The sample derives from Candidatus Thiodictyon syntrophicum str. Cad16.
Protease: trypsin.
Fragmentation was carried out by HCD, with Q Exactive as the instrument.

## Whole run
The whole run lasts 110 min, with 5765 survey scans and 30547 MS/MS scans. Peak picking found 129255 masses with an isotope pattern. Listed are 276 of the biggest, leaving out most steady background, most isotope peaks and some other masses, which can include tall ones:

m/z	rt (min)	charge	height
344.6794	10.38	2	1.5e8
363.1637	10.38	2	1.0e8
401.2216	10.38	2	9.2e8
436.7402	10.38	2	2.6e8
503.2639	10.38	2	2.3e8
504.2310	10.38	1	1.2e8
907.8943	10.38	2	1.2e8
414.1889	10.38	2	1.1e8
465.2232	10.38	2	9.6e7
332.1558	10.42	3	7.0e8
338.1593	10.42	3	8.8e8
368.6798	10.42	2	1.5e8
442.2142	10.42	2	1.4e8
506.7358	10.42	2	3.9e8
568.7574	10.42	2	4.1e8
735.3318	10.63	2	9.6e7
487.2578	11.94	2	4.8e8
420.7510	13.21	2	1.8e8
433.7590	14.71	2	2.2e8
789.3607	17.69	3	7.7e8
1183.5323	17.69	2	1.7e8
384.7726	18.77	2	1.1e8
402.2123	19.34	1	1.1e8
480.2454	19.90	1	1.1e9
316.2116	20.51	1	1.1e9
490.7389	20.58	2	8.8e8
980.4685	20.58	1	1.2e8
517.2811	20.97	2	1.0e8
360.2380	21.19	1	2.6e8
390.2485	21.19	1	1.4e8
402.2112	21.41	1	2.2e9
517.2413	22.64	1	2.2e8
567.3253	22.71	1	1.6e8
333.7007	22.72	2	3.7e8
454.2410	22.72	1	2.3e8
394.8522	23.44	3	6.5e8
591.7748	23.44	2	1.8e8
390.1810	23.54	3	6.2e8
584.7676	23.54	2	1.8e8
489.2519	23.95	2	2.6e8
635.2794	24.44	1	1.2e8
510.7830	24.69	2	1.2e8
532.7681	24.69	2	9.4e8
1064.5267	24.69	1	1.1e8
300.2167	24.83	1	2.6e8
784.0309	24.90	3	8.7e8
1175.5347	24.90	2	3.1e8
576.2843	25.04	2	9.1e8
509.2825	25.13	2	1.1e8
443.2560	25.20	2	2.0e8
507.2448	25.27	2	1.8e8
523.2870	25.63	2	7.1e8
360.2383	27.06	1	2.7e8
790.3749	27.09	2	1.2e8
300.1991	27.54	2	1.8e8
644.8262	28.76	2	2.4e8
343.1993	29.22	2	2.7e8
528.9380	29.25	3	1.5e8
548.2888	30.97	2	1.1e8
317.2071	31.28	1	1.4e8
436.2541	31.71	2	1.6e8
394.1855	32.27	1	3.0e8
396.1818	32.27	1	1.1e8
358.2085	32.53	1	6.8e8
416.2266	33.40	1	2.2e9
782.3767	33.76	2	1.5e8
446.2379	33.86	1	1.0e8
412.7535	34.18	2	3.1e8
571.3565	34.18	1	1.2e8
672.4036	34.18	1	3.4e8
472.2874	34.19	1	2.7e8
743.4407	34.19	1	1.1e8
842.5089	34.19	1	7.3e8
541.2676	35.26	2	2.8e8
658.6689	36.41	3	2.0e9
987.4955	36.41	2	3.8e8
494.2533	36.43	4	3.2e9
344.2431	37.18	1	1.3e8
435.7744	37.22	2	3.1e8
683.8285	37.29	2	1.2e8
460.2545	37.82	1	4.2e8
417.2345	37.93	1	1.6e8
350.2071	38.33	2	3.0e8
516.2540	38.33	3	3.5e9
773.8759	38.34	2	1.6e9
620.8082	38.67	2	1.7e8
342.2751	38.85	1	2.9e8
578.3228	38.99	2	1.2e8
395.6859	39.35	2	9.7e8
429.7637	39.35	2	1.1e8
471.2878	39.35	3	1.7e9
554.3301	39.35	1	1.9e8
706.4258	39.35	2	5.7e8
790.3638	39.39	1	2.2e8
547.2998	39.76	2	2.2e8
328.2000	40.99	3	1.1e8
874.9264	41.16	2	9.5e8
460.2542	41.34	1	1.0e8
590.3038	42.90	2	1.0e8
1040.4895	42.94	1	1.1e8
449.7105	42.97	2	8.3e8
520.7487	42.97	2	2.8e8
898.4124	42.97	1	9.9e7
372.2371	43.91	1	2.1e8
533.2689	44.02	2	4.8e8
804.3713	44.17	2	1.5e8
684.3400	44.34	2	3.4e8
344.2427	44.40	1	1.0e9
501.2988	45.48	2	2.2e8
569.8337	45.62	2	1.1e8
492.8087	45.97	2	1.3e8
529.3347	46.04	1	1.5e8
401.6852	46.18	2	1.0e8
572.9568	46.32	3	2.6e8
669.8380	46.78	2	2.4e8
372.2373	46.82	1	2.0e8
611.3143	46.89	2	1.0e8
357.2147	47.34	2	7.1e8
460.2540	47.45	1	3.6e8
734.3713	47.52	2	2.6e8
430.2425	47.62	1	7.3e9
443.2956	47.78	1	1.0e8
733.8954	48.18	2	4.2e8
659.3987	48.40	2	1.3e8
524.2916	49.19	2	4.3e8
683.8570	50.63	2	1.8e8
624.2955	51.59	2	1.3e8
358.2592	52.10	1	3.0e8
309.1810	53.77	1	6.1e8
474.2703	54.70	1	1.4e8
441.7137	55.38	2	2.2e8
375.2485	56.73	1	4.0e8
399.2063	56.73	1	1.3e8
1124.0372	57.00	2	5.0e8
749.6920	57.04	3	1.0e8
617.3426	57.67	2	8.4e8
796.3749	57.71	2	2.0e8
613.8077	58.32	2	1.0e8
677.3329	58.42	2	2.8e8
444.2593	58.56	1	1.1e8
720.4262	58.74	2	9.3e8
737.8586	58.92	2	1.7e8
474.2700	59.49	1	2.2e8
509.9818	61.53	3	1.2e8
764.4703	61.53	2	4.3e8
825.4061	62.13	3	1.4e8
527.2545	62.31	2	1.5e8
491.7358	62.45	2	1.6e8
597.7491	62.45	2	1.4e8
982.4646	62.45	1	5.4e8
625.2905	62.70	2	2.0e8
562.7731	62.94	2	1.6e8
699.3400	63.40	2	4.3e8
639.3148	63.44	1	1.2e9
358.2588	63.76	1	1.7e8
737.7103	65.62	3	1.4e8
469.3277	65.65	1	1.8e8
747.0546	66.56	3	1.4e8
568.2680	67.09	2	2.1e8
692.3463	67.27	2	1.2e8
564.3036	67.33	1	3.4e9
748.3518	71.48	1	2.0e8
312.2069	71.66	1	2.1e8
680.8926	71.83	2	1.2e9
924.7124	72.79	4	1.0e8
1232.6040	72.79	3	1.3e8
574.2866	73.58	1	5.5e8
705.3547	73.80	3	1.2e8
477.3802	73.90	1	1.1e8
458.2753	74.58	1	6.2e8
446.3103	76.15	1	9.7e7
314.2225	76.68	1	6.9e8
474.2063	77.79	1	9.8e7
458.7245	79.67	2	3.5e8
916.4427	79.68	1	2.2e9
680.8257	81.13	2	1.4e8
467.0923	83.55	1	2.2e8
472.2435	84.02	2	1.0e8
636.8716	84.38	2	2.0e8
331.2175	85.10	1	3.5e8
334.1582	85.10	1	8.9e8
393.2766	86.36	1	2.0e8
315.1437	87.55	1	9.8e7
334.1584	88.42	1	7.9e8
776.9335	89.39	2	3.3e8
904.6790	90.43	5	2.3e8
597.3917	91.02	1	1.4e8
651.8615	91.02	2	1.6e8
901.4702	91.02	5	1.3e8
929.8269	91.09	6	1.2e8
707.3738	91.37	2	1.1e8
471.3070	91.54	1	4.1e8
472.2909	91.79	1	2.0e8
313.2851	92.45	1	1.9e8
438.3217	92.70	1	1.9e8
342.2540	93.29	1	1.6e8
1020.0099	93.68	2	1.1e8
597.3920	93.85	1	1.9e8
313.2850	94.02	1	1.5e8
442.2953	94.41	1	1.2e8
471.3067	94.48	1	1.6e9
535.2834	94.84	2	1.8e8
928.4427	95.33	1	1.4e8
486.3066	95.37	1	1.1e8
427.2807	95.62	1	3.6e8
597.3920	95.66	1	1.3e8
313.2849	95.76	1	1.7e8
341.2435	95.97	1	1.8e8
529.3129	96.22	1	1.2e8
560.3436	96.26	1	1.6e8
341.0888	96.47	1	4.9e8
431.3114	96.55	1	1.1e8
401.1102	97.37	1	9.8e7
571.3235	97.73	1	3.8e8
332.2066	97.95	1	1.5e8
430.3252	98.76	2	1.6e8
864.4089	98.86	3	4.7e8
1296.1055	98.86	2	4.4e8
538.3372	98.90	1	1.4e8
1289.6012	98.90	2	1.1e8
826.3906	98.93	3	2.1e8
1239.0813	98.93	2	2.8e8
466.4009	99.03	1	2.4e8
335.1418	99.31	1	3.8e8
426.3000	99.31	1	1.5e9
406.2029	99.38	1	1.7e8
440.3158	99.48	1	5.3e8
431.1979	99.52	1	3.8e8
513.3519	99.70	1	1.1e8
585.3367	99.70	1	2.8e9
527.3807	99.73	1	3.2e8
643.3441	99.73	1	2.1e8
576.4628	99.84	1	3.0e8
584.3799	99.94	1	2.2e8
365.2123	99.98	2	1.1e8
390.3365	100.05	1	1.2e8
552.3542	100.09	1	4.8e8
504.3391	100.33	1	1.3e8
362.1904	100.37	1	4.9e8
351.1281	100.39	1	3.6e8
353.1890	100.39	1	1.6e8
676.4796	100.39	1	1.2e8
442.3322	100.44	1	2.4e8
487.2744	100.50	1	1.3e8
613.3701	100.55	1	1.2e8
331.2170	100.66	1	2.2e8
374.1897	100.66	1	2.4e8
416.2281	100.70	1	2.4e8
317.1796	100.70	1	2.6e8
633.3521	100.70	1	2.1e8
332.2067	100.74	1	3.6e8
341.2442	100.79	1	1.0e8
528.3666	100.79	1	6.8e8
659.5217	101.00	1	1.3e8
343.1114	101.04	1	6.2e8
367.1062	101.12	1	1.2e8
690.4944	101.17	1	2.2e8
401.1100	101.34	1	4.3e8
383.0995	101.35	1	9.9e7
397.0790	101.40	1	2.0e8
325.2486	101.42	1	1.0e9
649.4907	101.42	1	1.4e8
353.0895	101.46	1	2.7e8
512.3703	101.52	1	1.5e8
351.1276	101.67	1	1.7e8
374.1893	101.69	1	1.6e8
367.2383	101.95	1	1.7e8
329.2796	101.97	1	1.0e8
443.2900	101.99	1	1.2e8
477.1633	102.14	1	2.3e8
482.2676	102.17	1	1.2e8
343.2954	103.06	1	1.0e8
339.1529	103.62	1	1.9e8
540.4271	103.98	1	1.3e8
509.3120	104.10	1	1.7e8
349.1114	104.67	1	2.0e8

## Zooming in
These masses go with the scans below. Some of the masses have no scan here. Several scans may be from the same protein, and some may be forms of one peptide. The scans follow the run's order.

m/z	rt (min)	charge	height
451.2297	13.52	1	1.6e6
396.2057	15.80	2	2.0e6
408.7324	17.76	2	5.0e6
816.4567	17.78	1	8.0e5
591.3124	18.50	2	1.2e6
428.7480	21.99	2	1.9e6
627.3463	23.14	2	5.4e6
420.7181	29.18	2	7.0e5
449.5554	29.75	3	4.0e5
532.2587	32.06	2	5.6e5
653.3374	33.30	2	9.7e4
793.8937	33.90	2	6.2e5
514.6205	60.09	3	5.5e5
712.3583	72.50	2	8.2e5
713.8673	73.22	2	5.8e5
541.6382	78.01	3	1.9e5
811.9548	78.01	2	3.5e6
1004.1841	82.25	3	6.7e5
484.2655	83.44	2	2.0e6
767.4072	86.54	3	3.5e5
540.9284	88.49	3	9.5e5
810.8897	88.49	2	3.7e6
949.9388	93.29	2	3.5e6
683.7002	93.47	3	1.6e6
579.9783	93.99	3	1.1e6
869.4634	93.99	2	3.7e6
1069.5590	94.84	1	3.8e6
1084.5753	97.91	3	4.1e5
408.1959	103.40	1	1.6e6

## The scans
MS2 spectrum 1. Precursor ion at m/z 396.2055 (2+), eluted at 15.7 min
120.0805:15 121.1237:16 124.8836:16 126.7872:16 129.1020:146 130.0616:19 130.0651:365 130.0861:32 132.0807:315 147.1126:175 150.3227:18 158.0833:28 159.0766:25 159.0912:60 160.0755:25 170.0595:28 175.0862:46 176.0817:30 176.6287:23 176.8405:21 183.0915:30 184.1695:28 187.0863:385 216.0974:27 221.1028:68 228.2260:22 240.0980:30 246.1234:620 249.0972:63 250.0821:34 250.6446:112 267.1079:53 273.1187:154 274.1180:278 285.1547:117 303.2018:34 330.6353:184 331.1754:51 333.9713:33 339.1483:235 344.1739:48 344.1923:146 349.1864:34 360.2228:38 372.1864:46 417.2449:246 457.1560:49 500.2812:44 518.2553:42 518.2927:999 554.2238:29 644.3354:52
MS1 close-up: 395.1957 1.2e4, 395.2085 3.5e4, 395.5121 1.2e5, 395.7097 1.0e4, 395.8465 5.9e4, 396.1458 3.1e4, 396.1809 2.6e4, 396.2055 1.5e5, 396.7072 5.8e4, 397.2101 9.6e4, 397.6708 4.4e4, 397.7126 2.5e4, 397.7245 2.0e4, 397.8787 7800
Shortlist: not identified

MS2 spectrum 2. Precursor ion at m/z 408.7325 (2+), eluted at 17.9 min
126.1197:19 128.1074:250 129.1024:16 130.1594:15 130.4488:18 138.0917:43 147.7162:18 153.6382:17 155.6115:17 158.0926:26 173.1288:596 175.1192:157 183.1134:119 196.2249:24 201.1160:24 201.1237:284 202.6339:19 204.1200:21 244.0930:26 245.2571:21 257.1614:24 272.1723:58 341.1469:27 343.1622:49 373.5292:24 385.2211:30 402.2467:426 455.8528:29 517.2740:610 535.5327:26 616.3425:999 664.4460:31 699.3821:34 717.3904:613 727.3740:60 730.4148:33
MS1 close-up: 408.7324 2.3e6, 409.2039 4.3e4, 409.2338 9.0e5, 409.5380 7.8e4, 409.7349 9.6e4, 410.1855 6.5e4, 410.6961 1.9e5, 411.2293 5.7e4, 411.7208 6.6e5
Shortlist:
- VTVDQVR: 99%
Peaks accounted for: 158.0926 = y1-17; 173.1288 = a2; 175.1192 = y1; 183.1134 = b2-18; 201.1237 = b2; 244.0930 = DQ internal; 257.1614 = y2-17; 343.1622 = VDQ internal; 385.2211 = y3-17; 402.2467 = y3; 517.2740 = y4; 616.3425 = y5; 699.3821 = y6-18; 717.3904 = y6

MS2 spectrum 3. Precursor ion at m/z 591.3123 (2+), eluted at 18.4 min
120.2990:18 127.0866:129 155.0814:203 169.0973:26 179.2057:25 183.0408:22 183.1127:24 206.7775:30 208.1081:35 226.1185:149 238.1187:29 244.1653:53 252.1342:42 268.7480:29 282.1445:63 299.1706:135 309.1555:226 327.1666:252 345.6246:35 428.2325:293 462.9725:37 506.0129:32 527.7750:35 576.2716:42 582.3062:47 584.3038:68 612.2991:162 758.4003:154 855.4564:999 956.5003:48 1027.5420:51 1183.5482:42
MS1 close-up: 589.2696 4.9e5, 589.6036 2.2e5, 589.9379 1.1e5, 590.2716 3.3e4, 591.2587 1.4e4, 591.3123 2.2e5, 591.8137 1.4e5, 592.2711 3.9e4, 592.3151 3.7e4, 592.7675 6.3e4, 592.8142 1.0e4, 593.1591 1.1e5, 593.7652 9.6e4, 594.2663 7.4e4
Shortlist:
- GPATPPSATSAPK: 90%
Peaks accounted for: 127.0866 = a2; 155.0814 = b2; 169.0973 = PA internal; 208.1081 = b3-18; 226.1185 = b3; 244.1653 = y2; 282.1445 = PPS internal; 299.1706 = a4; 309.1555 = b4-18; 327.1666 = b4; 428.2325 = y9^2; 582.3062 = precursor-18^2; 758.4003 = y8; 855.4564 = y9; 956.5003 = y10; 1027.5420 = y11

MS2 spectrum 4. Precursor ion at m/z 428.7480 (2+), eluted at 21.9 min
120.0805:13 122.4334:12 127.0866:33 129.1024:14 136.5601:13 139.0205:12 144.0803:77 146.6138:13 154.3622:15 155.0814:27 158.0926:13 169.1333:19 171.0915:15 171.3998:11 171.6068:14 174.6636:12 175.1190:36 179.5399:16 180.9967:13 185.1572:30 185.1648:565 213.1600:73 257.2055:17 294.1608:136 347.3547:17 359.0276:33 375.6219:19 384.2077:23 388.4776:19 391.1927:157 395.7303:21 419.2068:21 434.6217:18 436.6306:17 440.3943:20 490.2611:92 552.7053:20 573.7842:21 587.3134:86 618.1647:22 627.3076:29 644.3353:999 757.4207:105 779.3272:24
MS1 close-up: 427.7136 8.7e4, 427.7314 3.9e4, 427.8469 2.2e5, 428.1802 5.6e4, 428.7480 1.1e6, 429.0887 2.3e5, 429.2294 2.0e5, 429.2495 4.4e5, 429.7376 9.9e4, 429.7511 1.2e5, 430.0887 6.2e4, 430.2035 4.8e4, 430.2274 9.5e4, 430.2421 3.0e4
Shortlist:
- VIGPVSER: 99%
Peaks accounted for: 127.0866 = GP-28 internal; 155.0814 = GP internal; 158.0926 = y1-17; 175.1190 = y1; 185.1648 = a2; 213.1600 = b2; 294.1608 = y5^2; 391.1927 = y3; 490.2611 = y4; 587.3134 = y5; 627.3076 = y6-17; 644.3353 = y6; 757.4207 = y7

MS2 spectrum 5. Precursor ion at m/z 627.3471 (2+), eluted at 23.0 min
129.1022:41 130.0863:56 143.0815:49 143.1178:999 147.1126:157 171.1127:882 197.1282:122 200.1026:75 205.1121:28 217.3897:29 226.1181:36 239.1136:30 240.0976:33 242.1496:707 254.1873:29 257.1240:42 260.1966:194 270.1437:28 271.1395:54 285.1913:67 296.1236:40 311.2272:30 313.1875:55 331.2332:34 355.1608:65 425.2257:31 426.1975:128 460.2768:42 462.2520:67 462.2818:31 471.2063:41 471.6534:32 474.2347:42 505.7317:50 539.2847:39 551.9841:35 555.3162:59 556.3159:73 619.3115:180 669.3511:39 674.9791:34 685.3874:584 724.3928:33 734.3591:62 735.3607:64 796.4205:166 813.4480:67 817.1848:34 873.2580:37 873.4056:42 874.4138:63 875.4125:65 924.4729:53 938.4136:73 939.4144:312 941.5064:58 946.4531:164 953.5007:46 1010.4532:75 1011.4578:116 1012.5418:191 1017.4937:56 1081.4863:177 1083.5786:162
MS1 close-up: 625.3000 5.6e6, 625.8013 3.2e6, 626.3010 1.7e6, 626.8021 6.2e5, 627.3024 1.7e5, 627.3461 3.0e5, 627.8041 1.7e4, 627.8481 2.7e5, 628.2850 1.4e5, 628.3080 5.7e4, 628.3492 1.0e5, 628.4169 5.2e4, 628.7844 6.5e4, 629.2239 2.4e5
Shortlist:
- AVAAQQPQEAIK: 99%
Peaks accounted for: 129.1022 = y1-18; 130.0863 = y1-17; 143.0815 = AA internal; 143.1178 = a2; 147.1126 = y1; 171.1127 = b2; 200.1026 = AQ internal; 226.1181 = QP internal; 242.1496 = b3; 257.1240 = QQ internal; 260.1966 = y2; 271.1395 = AAQ internal; 285.1913 = a4; 313.1875 = b4; 331.2332 = y3; 355.1608 = PQE internal; 426.1975 = PQEA internal; 460.2768 = y4; 462.2520 = y8-18^2; 539.2847 = PQEAI internal; 685.3874 = y6; 796.4205 = y7-17; 813.4480 = y7; 924.4729 = y8-17; 941.5064 = y8; 1012.5418 = y9; 1083.5786 = y10

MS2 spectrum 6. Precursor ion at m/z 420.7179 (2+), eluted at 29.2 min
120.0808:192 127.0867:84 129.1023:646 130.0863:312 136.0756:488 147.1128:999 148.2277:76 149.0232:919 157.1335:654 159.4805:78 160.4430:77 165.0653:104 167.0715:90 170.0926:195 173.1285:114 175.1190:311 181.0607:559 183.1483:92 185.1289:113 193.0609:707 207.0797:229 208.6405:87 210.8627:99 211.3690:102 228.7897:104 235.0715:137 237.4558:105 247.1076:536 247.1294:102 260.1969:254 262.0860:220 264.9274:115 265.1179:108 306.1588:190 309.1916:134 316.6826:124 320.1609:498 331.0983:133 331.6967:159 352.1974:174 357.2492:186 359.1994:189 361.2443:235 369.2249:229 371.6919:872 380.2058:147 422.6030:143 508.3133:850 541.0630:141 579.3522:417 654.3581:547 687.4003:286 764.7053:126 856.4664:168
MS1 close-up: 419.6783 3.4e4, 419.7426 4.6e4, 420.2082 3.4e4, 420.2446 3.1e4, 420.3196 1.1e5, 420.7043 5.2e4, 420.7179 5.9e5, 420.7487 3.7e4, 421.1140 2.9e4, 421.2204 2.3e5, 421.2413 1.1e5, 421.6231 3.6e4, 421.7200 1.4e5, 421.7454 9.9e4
Shortlist:
- NM(ox)AFTLK: 99%
Peaks accounted for: 120.0808 = F immonium; 129.1023 = y1-18; 130.0863 = y1-17; 147.1128 = y1; 260.1969 = y2; 262.0860 = b2; 320.1609 = AFT internal; 361.2443 = y3; 508.3133 = y4; 579.3522 = y5

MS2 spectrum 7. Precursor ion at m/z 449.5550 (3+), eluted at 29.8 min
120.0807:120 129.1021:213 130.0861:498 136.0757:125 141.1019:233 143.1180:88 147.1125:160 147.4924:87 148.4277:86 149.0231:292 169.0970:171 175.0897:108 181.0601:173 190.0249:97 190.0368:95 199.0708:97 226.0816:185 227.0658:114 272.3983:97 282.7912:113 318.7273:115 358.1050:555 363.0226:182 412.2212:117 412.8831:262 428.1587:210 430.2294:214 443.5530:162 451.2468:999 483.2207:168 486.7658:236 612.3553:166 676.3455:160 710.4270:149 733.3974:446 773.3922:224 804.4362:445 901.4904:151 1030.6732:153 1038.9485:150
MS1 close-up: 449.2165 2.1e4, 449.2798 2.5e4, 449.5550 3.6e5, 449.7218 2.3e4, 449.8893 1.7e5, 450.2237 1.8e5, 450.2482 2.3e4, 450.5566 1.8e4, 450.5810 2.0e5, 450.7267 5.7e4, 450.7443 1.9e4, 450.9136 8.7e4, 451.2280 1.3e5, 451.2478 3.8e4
Shortlist:
- QDMAPAFRPADK: 99%
Peaks accounted for: 120.0807 = F immonium; 129.1021 = y1-18; 130.0861 = y1-17; 141.1019 = AP-28 internal; 147.1125 = y1; 169.0970 = AP internal; 226.0816 = b2-18; 227.0658 = b2-17; 358.1050 = b3-17; 412.2212 = y4-18; 428.1587 = b4-18; 430.2294 = y4; 443.5530 = precursor-18^3; 451.2468 = y8^2; 486.7658 = y9^2; 733.3974 = y6; 804.4362 = y7; 901.4904 = y8

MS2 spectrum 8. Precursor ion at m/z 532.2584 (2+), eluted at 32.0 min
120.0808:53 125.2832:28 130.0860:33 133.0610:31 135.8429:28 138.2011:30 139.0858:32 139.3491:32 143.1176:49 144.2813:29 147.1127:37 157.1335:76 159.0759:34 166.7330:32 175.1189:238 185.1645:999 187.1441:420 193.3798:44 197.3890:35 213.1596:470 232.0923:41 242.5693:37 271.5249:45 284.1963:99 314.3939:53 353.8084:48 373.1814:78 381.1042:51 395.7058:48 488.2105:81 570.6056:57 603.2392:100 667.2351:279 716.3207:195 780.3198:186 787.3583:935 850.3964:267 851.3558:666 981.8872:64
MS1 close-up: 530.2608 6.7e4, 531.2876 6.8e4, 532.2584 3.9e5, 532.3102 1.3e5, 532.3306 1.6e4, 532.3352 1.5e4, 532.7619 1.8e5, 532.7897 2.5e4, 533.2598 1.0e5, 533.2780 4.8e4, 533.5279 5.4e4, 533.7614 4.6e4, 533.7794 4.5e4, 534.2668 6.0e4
Shortlist:
- VIAIDDM(ox)DR: 99%
Peaks accounted for: 175.1189 = y1; 185.1645 = a2; 213.1596 = b2; 284.1963 = b3; 373.1814 = y3-64; 488.2105 = y4-64; 603.2392 = y5-64; 667.2351 = y5; 716.3207 = y6-64; 780.3198 = y6; 787.3583 = y7-64; 851.3558 = y7

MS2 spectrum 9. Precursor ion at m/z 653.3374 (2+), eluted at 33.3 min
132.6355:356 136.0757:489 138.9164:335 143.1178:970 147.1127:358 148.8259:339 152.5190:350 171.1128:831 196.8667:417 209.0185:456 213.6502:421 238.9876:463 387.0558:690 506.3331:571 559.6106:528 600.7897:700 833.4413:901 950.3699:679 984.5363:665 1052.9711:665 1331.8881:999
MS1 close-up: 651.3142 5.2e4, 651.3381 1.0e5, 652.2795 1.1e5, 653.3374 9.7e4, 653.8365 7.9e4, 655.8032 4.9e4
Shortlist: no peptide assigned

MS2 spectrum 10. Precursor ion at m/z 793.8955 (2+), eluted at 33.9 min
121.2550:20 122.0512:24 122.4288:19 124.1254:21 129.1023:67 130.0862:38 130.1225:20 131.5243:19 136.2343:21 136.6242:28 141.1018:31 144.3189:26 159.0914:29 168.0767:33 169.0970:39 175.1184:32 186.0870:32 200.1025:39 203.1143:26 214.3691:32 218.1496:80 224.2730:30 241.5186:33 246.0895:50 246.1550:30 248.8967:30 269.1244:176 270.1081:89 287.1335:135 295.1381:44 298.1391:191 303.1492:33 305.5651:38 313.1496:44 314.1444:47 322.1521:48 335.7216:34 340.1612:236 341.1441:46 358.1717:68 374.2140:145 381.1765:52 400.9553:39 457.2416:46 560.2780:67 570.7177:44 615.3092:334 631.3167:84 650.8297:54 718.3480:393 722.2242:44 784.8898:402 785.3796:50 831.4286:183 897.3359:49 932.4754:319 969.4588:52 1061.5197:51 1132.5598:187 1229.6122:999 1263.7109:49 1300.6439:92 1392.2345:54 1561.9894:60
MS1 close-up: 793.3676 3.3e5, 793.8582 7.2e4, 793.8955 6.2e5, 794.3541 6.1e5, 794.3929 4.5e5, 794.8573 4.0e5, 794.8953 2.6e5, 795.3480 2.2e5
Shortlist:
- QGTAPAETLSAADQAR: 99%
Peaks accounted for: 141.1018 = AP-28 internal; 168.0767 = b2-18; 169.0970 = AP internal; 175.1184 = y1; 186.0870 = b2; 200.1025 = QA internal; 246.1550 = y2; 269.1244 = b3-18; 270.1081 = b3-17; 287.1335 = b3; 298.1391 = PAE internal; 340.1612 = b4-18; 341.1441 = b4-17; 358.1717 = b4; 374.2140 = y3; 560.2780 = y5; 615.3092 = y12^2; 631.3167 = y6; 650.8297 = y13^2; 718.3480 = y7; 784.8898 = precursor-18^2; 785.3796 = precursor-17^2; 831.4286 = y8; 932.4754 = y9; 1061.5197 = y10; 1132.5598 = y11; 1229.6122 = y12; 1300.6439 = y13

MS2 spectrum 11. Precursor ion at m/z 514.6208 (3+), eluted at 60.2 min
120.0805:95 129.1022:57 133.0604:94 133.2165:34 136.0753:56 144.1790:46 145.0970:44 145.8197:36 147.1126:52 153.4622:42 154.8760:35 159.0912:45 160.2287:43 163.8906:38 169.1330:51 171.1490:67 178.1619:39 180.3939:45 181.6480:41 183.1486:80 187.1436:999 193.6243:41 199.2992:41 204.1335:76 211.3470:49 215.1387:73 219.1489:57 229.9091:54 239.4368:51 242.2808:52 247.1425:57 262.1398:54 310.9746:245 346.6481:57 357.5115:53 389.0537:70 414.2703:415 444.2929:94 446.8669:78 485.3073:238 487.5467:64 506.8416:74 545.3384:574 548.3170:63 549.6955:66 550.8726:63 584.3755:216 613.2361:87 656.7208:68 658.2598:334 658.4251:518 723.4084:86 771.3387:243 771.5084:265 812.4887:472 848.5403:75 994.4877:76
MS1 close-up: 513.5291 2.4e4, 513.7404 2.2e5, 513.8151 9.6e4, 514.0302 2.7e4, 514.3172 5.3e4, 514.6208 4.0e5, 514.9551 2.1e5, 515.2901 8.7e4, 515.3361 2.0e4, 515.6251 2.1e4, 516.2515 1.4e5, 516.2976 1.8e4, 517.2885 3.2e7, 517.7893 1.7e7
Shortlist:
- EHYNNLLITAVVR: 90%
Peaks accounted for: 136.0753 = Y immonium; 444.2929 = y4; 545.3384 = y5; 658.2598 = b5; 658.4251 = y6; 771.3387 = b6; 771.5084 = y7
Likely also present: TIDLVAPIGK/2 at m/z 513.81, with 147.1126 = y1; 204.1335 = y2; 215.1387 = b2; 414.2703 = y4; 485.3073 = y5; 584.3755 = y6; 812.4887 = y8

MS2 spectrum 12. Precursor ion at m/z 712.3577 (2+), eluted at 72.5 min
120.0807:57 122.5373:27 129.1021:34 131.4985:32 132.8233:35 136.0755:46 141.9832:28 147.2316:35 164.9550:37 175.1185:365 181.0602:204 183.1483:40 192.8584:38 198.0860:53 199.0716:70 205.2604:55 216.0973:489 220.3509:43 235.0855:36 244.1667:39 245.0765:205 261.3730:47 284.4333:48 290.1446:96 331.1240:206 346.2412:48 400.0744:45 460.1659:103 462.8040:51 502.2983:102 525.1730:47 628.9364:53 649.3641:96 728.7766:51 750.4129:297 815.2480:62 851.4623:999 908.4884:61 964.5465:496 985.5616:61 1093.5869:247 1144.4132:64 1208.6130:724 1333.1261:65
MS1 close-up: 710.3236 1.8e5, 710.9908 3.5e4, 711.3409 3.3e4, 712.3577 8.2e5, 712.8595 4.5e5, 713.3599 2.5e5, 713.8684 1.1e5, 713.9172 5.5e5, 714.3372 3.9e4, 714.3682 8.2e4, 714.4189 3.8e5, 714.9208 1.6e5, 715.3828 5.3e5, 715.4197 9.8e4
Shortlist:
- SQDEITTFLVDR: 99%
Peaks accounted for: 120.0807 = F immonium; 175.1185 = y1; 198.0860 = b2-18; 199.0716 = b2-17; 216.0973 = b2; 245.0765 = DE internal; 290.1446 = y2; 331.1240 = b3; 460.1659 = b4; 502.2983 = y4; 649.3641 = y5; 750.4129 = y6; 851.4623 = y7; 964.5465 = y8; 1093.5869 = y9; 1208.6130 = y10

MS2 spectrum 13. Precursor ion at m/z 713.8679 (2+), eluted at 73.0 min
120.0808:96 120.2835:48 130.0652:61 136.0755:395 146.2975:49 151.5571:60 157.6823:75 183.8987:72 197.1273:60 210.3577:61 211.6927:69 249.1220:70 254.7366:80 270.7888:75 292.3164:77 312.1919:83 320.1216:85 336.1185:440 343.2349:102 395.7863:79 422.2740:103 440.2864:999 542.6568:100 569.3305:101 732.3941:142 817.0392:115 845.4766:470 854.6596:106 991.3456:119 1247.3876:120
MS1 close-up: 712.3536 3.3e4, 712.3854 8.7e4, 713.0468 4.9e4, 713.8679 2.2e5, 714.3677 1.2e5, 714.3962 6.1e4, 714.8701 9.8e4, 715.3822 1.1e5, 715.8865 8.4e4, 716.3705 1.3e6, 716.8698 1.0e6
Shortlist:
- YGDFVLYEPPVK: 99%
Peaks accounted for: 120.0808 = F immonium; 136.0755 = Y immonium; 197.1273 = PV internal; 320.1216 = GDF internal; 336.1185 = b3; 343.2349 = y3; 422.2740 = y4-18; 440.2864 = y4; 569.3305 = y5; 732.3941 = y6; 845.4766 = y7

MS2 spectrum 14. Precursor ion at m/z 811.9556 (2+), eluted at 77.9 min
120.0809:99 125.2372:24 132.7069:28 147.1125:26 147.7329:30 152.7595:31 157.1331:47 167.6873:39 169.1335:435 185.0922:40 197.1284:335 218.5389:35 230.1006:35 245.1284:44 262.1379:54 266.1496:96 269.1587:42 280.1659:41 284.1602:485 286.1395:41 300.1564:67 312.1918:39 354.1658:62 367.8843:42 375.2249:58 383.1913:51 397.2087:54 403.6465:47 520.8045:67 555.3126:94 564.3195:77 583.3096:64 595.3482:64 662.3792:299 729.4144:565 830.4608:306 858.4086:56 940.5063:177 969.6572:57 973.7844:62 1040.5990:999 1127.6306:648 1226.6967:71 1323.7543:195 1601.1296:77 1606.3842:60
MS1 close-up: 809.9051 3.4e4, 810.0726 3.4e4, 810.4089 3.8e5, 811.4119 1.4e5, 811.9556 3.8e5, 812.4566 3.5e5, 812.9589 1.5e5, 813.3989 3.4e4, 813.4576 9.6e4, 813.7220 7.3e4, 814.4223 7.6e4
Shortlist:
- ADLPVSPITPSAVLDK: 99%
Peaks accounted for: 147.1125 = y1; 169.1335 = PV-28 internal; 185.0922 = SP internal; 197.1284 = PV internal; 262.1379 = y2; 266.1496 = PVS-18 internal; 284.1602 = PVS internal; 286.1395 = TPS internal; 300.1564 = b3; 312.1918 = PIT internal; 375.2249 = y3; 397.2087 = b4; 520.8045 = y10^2; 555.3126 = y11-18^2; 564.3195 = y11^2; 583.3096 = b6; 595.3482 = PVSPIT internal; 662.3792 = y13^2; 729.4144 = y7; 830.4608 = y8; 1040.5990 = y10; 1127.6306 = y11; 1226.6967 = y12; 1323.7543 = y13

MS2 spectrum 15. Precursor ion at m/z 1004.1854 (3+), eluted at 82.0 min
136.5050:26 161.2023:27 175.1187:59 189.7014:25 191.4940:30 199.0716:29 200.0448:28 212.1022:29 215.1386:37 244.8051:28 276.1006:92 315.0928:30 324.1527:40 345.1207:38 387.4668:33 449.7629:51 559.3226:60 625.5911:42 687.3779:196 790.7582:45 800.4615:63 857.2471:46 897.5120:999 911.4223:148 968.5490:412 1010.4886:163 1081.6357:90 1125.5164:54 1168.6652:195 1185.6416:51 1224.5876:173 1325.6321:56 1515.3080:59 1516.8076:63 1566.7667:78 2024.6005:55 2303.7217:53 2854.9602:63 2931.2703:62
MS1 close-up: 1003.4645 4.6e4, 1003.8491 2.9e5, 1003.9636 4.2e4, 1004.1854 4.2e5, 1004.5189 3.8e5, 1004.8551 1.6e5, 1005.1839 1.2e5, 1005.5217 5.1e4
Shortlist:
- VDPAGDRAEVDVTLQM(ox)QSLAPLGAGLVDR as its M+1 isotope: 99%
Peaks accounted for: 175.1187 = y1; 215.1386 = TL internal; 276.1006 = QM(ox) internal; 559.3226 = y5; 687.3779 = y7; 800.4615 = y8; 897.5120 = y9; 911.4223 = b9; 968.5490 = y10; 1010.4886 = b10; 1081.6357 = y11; 1125.5164 = b11; 1168.6652 = y12; 1224.5876 = b12; 1325.6321 = b13; 1566.7667 = b15

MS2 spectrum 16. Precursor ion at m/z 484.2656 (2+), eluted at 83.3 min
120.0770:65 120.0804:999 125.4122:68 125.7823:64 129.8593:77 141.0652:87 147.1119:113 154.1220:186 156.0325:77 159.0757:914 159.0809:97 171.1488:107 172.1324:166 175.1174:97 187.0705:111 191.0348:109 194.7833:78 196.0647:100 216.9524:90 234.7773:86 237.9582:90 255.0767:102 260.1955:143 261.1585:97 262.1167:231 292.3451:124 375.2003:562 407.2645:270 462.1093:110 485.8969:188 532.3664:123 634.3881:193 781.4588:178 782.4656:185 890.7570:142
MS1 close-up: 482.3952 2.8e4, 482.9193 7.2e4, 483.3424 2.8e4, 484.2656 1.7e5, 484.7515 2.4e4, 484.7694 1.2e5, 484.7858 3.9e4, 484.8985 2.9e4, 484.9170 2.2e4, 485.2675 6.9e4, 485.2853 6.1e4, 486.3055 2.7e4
Shortlist:
- DAFNLFLK: 98%
Peaks accounted for: 120.0804 = F immonium; 147.1119 = y1; 159.0757 = a2; 187.0705 = b2; 260.1955 = y2; 261.1585 = LF internal; 262.1167 = FN internal; 375.2003 = FNL internal; 407.2645 = y3; 634.3881 = y5; 781.4588 = y6

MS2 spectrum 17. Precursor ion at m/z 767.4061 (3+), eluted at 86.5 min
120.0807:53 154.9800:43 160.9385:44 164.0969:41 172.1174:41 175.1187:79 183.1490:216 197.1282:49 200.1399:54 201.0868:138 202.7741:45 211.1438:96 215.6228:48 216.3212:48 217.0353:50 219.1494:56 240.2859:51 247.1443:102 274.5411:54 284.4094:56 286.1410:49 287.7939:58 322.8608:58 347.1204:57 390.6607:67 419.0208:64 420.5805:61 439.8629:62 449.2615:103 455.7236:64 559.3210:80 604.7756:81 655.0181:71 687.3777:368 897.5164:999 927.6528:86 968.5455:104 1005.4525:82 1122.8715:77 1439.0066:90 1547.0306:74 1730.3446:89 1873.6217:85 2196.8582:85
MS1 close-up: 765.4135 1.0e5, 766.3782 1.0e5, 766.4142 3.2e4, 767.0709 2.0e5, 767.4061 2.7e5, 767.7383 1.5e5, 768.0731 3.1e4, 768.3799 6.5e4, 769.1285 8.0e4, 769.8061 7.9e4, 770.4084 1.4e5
Shortlist:
- AEVDVTLQM(ox)QSLAPLGAGLVDR as its M+1 isotope: 90%
Peaks accounted for: 175.1187 = y1; 183.1490 = PL-28 internal; 201.0868 = b2; 211.1438 = PL internal; 449.2615 = y9^2; 559.3210 = y5; 687.3777 = y7; 897.5164 = y9; 968.5455 = y10

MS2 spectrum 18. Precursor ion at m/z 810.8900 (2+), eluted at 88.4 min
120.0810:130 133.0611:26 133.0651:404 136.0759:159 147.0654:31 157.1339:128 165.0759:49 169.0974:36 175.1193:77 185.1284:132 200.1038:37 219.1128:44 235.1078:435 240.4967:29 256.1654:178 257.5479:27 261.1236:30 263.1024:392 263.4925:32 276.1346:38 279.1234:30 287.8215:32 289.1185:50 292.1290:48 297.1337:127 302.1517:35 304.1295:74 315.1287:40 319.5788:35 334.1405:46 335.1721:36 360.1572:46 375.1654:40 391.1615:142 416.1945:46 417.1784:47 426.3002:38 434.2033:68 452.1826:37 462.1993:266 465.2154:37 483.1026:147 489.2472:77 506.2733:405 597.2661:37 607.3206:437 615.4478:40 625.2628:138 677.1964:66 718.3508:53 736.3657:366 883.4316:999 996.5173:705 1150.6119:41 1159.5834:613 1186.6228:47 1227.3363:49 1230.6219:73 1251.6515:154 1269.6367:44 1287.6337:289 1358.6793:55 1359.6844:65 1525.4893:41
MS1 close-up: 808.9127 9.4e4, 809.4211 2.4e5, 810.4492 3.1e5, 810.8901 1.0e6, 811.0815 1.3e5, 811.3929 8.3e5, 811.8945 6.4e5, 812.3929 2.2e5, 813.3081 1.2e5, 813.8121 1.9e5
Shortlist:
- DFAGAYIFETPAYR: 99%
Peaks accounted for: 120.0810 = F immonium; 136.0759 = Y immonium; 169.0974 = PA internal; 175.1193 = y1; 200.1038 = AGA internal; 219.1128 = FA internal; 235.1078 = a2; 263.1024 = b2; 276.1346 = FAG internal; 292.1290 = GAY internal; 334.1405 = b3; 391.1615 = b4; 434.2033 = a5; 462.1993 = b5; 489.2472 = y4-17; 506.2733 = y4; 597.2661 = a6; 607.3206 = y5; 625.2628 = b6; 718.3508 = y6-18; 736.3657 = y6; 883.4316 = y7; 996.5173 = y8; 1159.5834 = y9; 1230.6219 = y10; 1269.6367 = y11-18; 1287.6337 = y11; 1358.6793 = y12; 1359.6844 = y12 iso1

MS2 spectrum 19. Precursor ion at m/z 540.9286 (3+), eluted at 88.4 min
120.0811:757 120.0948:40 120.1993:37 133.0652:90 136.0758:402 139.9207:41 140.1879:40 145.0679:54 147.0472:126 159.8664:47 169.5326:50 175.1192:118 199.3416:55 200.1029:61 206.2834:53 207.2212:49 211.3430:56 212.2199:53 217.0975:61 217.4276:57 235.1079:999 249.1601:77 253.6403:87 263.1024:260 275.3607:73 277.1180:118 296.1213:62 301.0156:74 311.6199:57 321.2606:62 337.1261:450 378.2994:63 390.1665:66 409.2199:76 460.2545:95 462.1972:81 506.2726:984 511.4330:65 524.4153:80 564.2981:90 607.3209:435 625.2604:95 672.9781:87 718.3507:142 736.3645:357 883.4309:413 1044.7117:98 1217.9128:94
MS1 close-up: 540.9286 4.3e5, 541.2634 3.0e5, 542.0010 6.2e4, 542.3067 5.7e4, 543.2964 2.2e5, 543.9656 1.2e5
Same neutral mass as scan 18, in a different charge state and at about the same time. Shared peaks include scan 18's b2, b5, b6, y1, y4, y5, y6 and y7.
Shortlist:
- DFAGAYIFETPAYR: 99%
Peaks accounted for: 120.0811 = F immonium; 136.0758 = Y immonium; 175.1192 = y1; 200.1029 = AGA internal; 235.1079 = a2; 253.6403 = y4^2; 263.1024 = b2; 277.1180 = FE internal; 409.2199 = y3; 462.1972 = b5; 506.2726 = y4; 607.3209 = y5; 625.2604 = b6; 718.3507 = y6-18; 736.3645 = y6; 883.4309 = y7

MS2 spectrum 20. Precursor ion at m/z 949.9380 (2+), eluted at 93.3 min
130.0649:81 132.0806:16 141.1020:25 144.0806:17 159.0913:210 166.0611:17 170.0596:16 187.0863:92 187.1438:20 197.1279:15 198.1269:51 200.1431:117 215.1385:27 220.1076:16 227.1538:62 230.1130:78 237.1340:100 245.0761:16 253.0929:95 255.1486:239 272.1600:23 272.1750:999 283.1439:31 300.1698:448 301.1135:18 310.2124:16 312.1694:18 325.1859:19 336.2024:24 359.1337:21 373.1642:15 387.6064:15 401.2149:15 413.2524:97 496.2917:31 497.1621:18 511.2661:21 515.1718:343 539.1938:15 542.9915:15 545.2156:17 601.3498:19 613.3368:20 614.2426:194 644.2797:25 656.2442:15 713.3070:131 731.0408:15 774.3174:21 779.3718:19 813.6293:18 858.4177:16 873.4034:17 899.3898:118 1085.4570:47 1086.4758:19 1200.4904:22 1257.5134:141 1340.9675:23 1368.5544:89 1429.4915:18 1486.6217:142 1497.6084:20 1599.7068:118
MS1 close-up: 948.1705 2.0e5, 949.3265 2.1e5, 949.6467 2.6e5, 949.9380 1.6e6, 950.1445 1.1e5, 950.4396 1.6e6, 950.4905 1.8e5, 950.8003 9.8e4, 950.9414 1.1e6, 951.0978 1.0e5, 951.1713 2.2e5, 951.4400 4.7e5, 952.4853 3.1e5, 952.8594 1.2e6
Shortlist:
- WILTQGDWWVVHDED: 99%
Peaks accounted for: 159.0913 = W immonium; 187.1438 = LT-28 internal; 197.1279 = LT-18 internal; 215.1385 = LT internal; 230.1130 = TQ internal; 237.1340 = VH internal; 245.0761 = y2-18; 253.0929 = HD internal; 272.1750 = a2; 300.1698 = b2; 301.1135 = QGD internal; 336.2024 = VVH internal; 359.1337 = GDW internal; 373.1642 = WW internal; 413.2524 = b3; 496.2917 = b4-18; 497.1621 = y4-18; 515.1718 = y4; 545.2156 = GDWW internal; 614.2426 = y5; 713.3070 = y6; 899.3898 = y7; 1085.4570 = y8; 1200.4904 = y9; 1257.5134 = y10; 1368.5544 = y11-17; 1486.6217 = y12; 1599.7068 = y13

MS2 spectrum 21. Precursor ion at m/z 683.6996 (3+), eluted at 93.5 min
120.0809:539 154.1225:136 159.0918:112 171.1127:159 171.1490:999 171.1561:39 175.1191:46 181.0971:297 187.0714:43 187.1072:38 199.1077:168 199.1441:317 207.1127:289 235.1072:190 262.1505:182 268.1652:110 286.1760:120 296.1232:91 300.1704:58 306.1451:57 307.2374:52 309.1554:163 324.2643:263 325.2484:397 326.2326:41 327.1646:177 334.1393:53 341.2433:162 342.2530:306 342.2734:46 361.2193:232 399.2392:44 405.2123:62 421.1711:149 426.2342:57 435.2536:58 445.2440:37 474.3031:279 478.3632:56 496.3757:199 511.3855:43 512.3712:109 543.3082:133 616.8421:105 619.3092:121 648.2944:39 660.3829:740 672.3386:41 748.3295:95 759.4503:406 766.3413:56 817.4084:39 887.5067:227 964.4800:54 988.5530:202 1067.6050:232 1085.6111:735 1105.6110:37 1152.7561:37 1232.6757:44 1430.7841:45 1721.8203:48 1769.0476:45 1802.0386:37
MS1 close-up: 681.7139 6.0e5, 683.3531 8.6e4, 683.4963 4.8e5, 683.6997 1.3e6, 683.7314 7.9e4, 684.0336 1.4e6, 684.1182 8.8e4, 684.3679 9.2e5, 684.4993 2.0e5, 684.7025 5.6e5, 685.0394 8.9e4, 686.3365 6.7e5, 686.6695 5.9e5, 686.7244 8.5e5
Shortlist:
- VVSFADPTFPTQVWLVSR: 99%
Peaks accounted for: 120.0809 = F immonium; 159.0918 = W immonium; 171.1127 = PT-28 internal; 171.1490 = a2; 175.1191 = y1; 181.0971 = PT-18 internal; 187.0714 = AD internal; 187.1072 = VS internal; 199.1077 = PT internal; 199.1441 = b2; 207.1127 = SF-28 internal; 235.1072 = SF internal; 262.1505 = y2; 268.1652 = b3-18; 286.1760 = b3; 300.1704 = WL internal; 306.1451 = SFA internal; 309.1554 = PTQ-18 internal; 327.1646 = PTQ internal; 334.1393 = FAD internal; 361.2193 = y3; 399.2392 = VWL internal; 405.2123 = VSFA internal; 421.1711 = SFAD internal; 426.2342 = PTQV internal; 435.2536 = y7-18^2; 474.3031 = y4; 543.3082 = y9^2; 616.8421 = y10^2; 619.3092 = b6; 660.3829 = y5; 672.3386 = PTFPTQ internal; 759.4503 = y6; 817.4084 = b8; 887.5067 = y7; 964.4800 = b9; 988.5530 = y8; 1067.6050 = y9-18; 1085.6111 = y9; 1232.6757 = y10; 1430.7841 = y12

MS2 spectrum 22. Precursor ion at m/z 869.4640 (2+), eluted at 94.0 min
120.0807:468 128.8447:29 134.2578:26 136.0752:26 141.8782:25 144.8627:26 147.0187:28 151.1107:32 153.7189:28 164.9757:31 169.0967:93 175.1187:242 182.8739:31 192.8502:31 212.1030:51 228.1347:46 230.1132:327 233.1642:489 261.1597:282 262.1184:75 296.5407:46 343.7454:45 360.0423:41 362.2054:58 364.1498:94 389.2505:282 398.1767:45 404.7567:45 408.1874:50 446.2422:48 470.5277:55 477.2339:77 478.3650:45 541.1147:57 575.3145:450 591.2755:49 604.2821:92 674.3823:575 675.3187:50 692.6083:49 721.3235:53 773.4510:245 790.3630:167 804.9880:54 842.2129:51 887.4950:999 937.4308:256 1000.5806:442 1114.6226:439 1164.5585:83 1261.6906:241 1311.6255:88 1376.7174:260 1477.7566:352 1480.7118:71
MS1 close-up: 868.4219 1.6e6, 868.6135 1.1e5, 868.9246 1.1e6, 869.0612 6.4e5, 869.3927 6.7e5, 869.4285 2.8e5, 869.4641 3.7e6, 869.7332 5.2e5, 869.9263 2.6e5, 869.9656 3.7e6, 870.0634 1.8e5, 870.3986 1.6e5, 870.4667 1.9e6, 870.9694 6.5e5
Shortlist:
- LFTDFNLNVVADTLR: 99%
Peaks accounted for: 120.0807 = F immonium; 175.1187 = y1; 228.1347 = NL internal; 233.1642 = a2; 261.1597 = b2; 262.1184 = FN internal; 362.2054 = b3; 364.1498 = FTD internal; 389.2505 = y3; 477.2339 = b4; 575.3145 = y5; 674.3823 = y6; 721.3235 = b6-17; 773.4510 = y7; 887.4950 = y8; 1000.5806 = y9; 1114.6226 = y10; 1261.6906 = y11; 1376.7174 = y12; 1477.7566 = y13

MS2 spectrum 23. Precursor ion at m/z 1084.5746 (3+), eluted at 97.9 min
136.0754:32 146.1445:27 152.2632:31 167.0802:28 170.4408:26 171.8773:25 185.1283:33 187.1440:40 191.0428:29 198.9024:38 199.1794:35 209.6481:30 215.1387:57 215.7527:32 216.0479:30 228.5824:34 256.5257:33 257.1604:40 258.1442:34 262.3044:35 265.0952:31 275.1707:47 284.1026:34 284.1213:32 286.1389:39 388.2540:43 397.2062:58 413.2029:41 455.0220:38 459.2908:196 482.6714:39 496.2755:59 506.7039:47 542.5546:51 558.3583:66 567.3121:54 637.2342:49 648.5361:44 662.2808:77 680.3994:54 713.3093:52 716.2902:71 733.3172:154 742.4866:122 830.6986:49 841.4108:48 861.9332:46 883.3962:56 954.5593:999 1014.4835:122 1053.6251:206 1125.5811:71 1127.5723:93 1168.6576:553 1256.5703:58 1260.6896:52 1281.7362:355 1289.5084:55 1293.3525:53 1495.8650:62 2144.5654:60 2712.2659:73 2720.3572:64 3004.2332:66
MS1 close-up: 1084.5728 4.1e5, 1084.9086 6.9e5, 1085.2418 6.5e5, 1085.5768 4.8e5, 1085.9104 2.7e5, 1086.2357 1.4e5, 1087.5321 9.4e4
Shortlist:
- GTLNEM(ox)APALINGESELTLLDVPDALVALQK: 90%
Peaks accounted for: 185.1283 = AL internal; 187.1440 = TL-28 internal; 215.1387 = TL internal; 257.1604 = y2-18; 258.1442 = y2-17; 275.1707 = y2; 284.1213 = PDA internal; 388.2540 = y3; 397.2062 = PDAL internal; 459.2908 = y4; 496.2755 = PDALV internal; 558.3583 = y5; 567.3121 = PDALVA internal; 662.2808 = b6; 716.2902 = b7-17; 733.3172 = b7; 742.4866 = y7; 883.3962 = b9-18; 954.5593 = y9; 1014.4835 = b10; 1053.6251 = y10; 1127.5723 = b11; 1168.6576 = y11; 1281.7362 = y12; 1495.8650 = y14

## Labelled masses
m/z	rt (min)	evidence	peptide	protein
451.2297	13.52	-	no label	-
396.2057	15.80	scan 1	no label	-
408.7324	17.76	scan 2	VTVDQVR	Nuclear transport factor 2 family protein (A0A2K8UG65)
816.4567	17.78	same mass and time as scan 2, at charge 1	VTVDQVR	Nuclear transport factor 2 family protein (A0A2K8UG65)
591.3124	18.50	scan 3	GPATPPSATSAPK	Nuclear transport factor 2 family protein (A0A2K8UG65)
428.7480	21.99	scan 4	VIGPVSER	ABC transporter substrate-binding protein (A0A2K8U8Q8)
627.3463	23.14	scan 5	AVAAQQPQEAIK	Nuclear transport factor 2 family protein (A0A2K8UG65)
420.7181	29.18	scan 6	NM(ox)AFTLK	Phenol degradation protein meta (A0A2K8UJD6)
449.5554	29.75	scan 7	QDMAPAFRPADK	ABC transporter substrate-binding protein (A0A2K8U8Q8)
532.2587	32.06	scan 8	VIAIDDM(ox)DR	Uncharacterized protein (A0A2K8UJ09)
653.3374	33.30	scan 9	no label	-
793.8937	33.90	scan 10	QGTAPAETLSAADQAR	Cytochrome c-type biogenesis protein (A0A2K8UDA8)
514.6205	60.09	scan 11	EHYNNLLITAVVR	Uncharacterized protein (A0A2K8UJ09)
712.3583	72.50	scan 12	SQDEITTFLVDR	Cytochrome c-type biogenesis protein (A0A2K8UDA8)
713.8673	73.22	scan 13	YGDFVLYEPPVK	Cytochrome c-type biogenesis protein (A0A2K8UDA8)
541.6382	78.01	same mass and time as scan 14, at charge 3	ADLPVSPITPSAVLDK	ABC transporter substrate-binding protein (A0A2K8U8Q8)
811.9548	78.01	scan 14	ADLPVSPITPSAVLDK	ABC transporter substrate-binding protein (A0A2K8U8Q8)
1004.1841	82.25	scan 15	VDPAGDRAEVDVTLQM(ox)QSLAPLGAGLVDR as its M+1 isotope	Nuclear transport factor 2 family protein (A0A2K8UG65)
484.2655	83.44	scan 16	DAFNLFLK	ABC transporter substrate-binding protein (A0A2K8U8Q8)
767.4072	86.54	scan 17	AEVDVTLQM(ox)QSLAPLGAGLVDR as its M+1 isotope	Nuclear transport factor 2 family protein (A0A2K8UG65)
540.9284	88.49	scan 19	DFAGAYIFETPAYR	Nuclear transport factor 2 family protein (A0A2K8UG65)
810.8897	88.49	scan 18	DFAGAYIFETPAYR	Nuclear transport factor 2 family protein (A0A2K8UG65)
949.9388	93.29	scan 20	WILTQGDWWVVHDED	Nuclear transport factor 2 family protein (A0A2K8UG65)
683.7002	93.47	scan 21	VVSFADPTFPTQVWLVSR	ABC transporter substrate-binding protein (A0A2K8U8Q8)
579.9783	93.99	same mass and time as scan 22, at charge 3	LFTDFNLNVVADTLR	Phenol degradation protein meta (A0A2K8UJD6)
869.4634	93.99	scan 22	LFTDFNLNVVADTLR	Phenol degradation protein meta (A0A2K8UJD6)
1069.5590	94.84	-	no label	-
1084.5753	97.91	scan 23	GTLNEM(ox)APALINGESELTLLDVPDALVALQK	ABC transporter substrate-binding protein (A0A2K8U8Q8)
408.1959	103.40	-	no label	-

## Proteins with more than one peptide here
- Scans 2, 3, 5, 15, 17, 18, 19 and 20: 7 peptides of Nuclear transport factor 2 family protein (THSYN_28860, A0A2K8UG65, Candidatus Thiodictyon). These scans cover residues 8-32, 46-59, 80-115 and 123-137 of its 137 residues.
- Scans 4, 7, 14, 16, 21 and 23: 6 peptides of ABC transporter substrate-binding protein (THSYN_11015, A0A2K8U8Q8, Candidatus Thiodictyon). These scans cover residues 140-173, 214-244, 251-270 and 274-281 of its 312 residues.
- Scans 6 and 22: 2 peptides of Phenol degradation protein meta (THSYN_32665, A0A2K8UJD6, Candidatus Thiodictyon). These scans cover residues 87-101 and 288-294 of its 318 residues.
- Scans 8 and 11: 2 peptides of Uncharacterized protein (THSYN_32100, A0A2K8UJ09, Candidatus Thiodictyon). These scans cover residues 45-57 and 84-92 of its 207 residues.
- Scans 10, 12 and 13: 3 peptides of Cytochrome c-type biogenesis protein (THSYN_22420, A0A2K8UDA8, Candidatus Thiodictyon). These scans cover residues 81-104 and 132-147 of its 163 residues.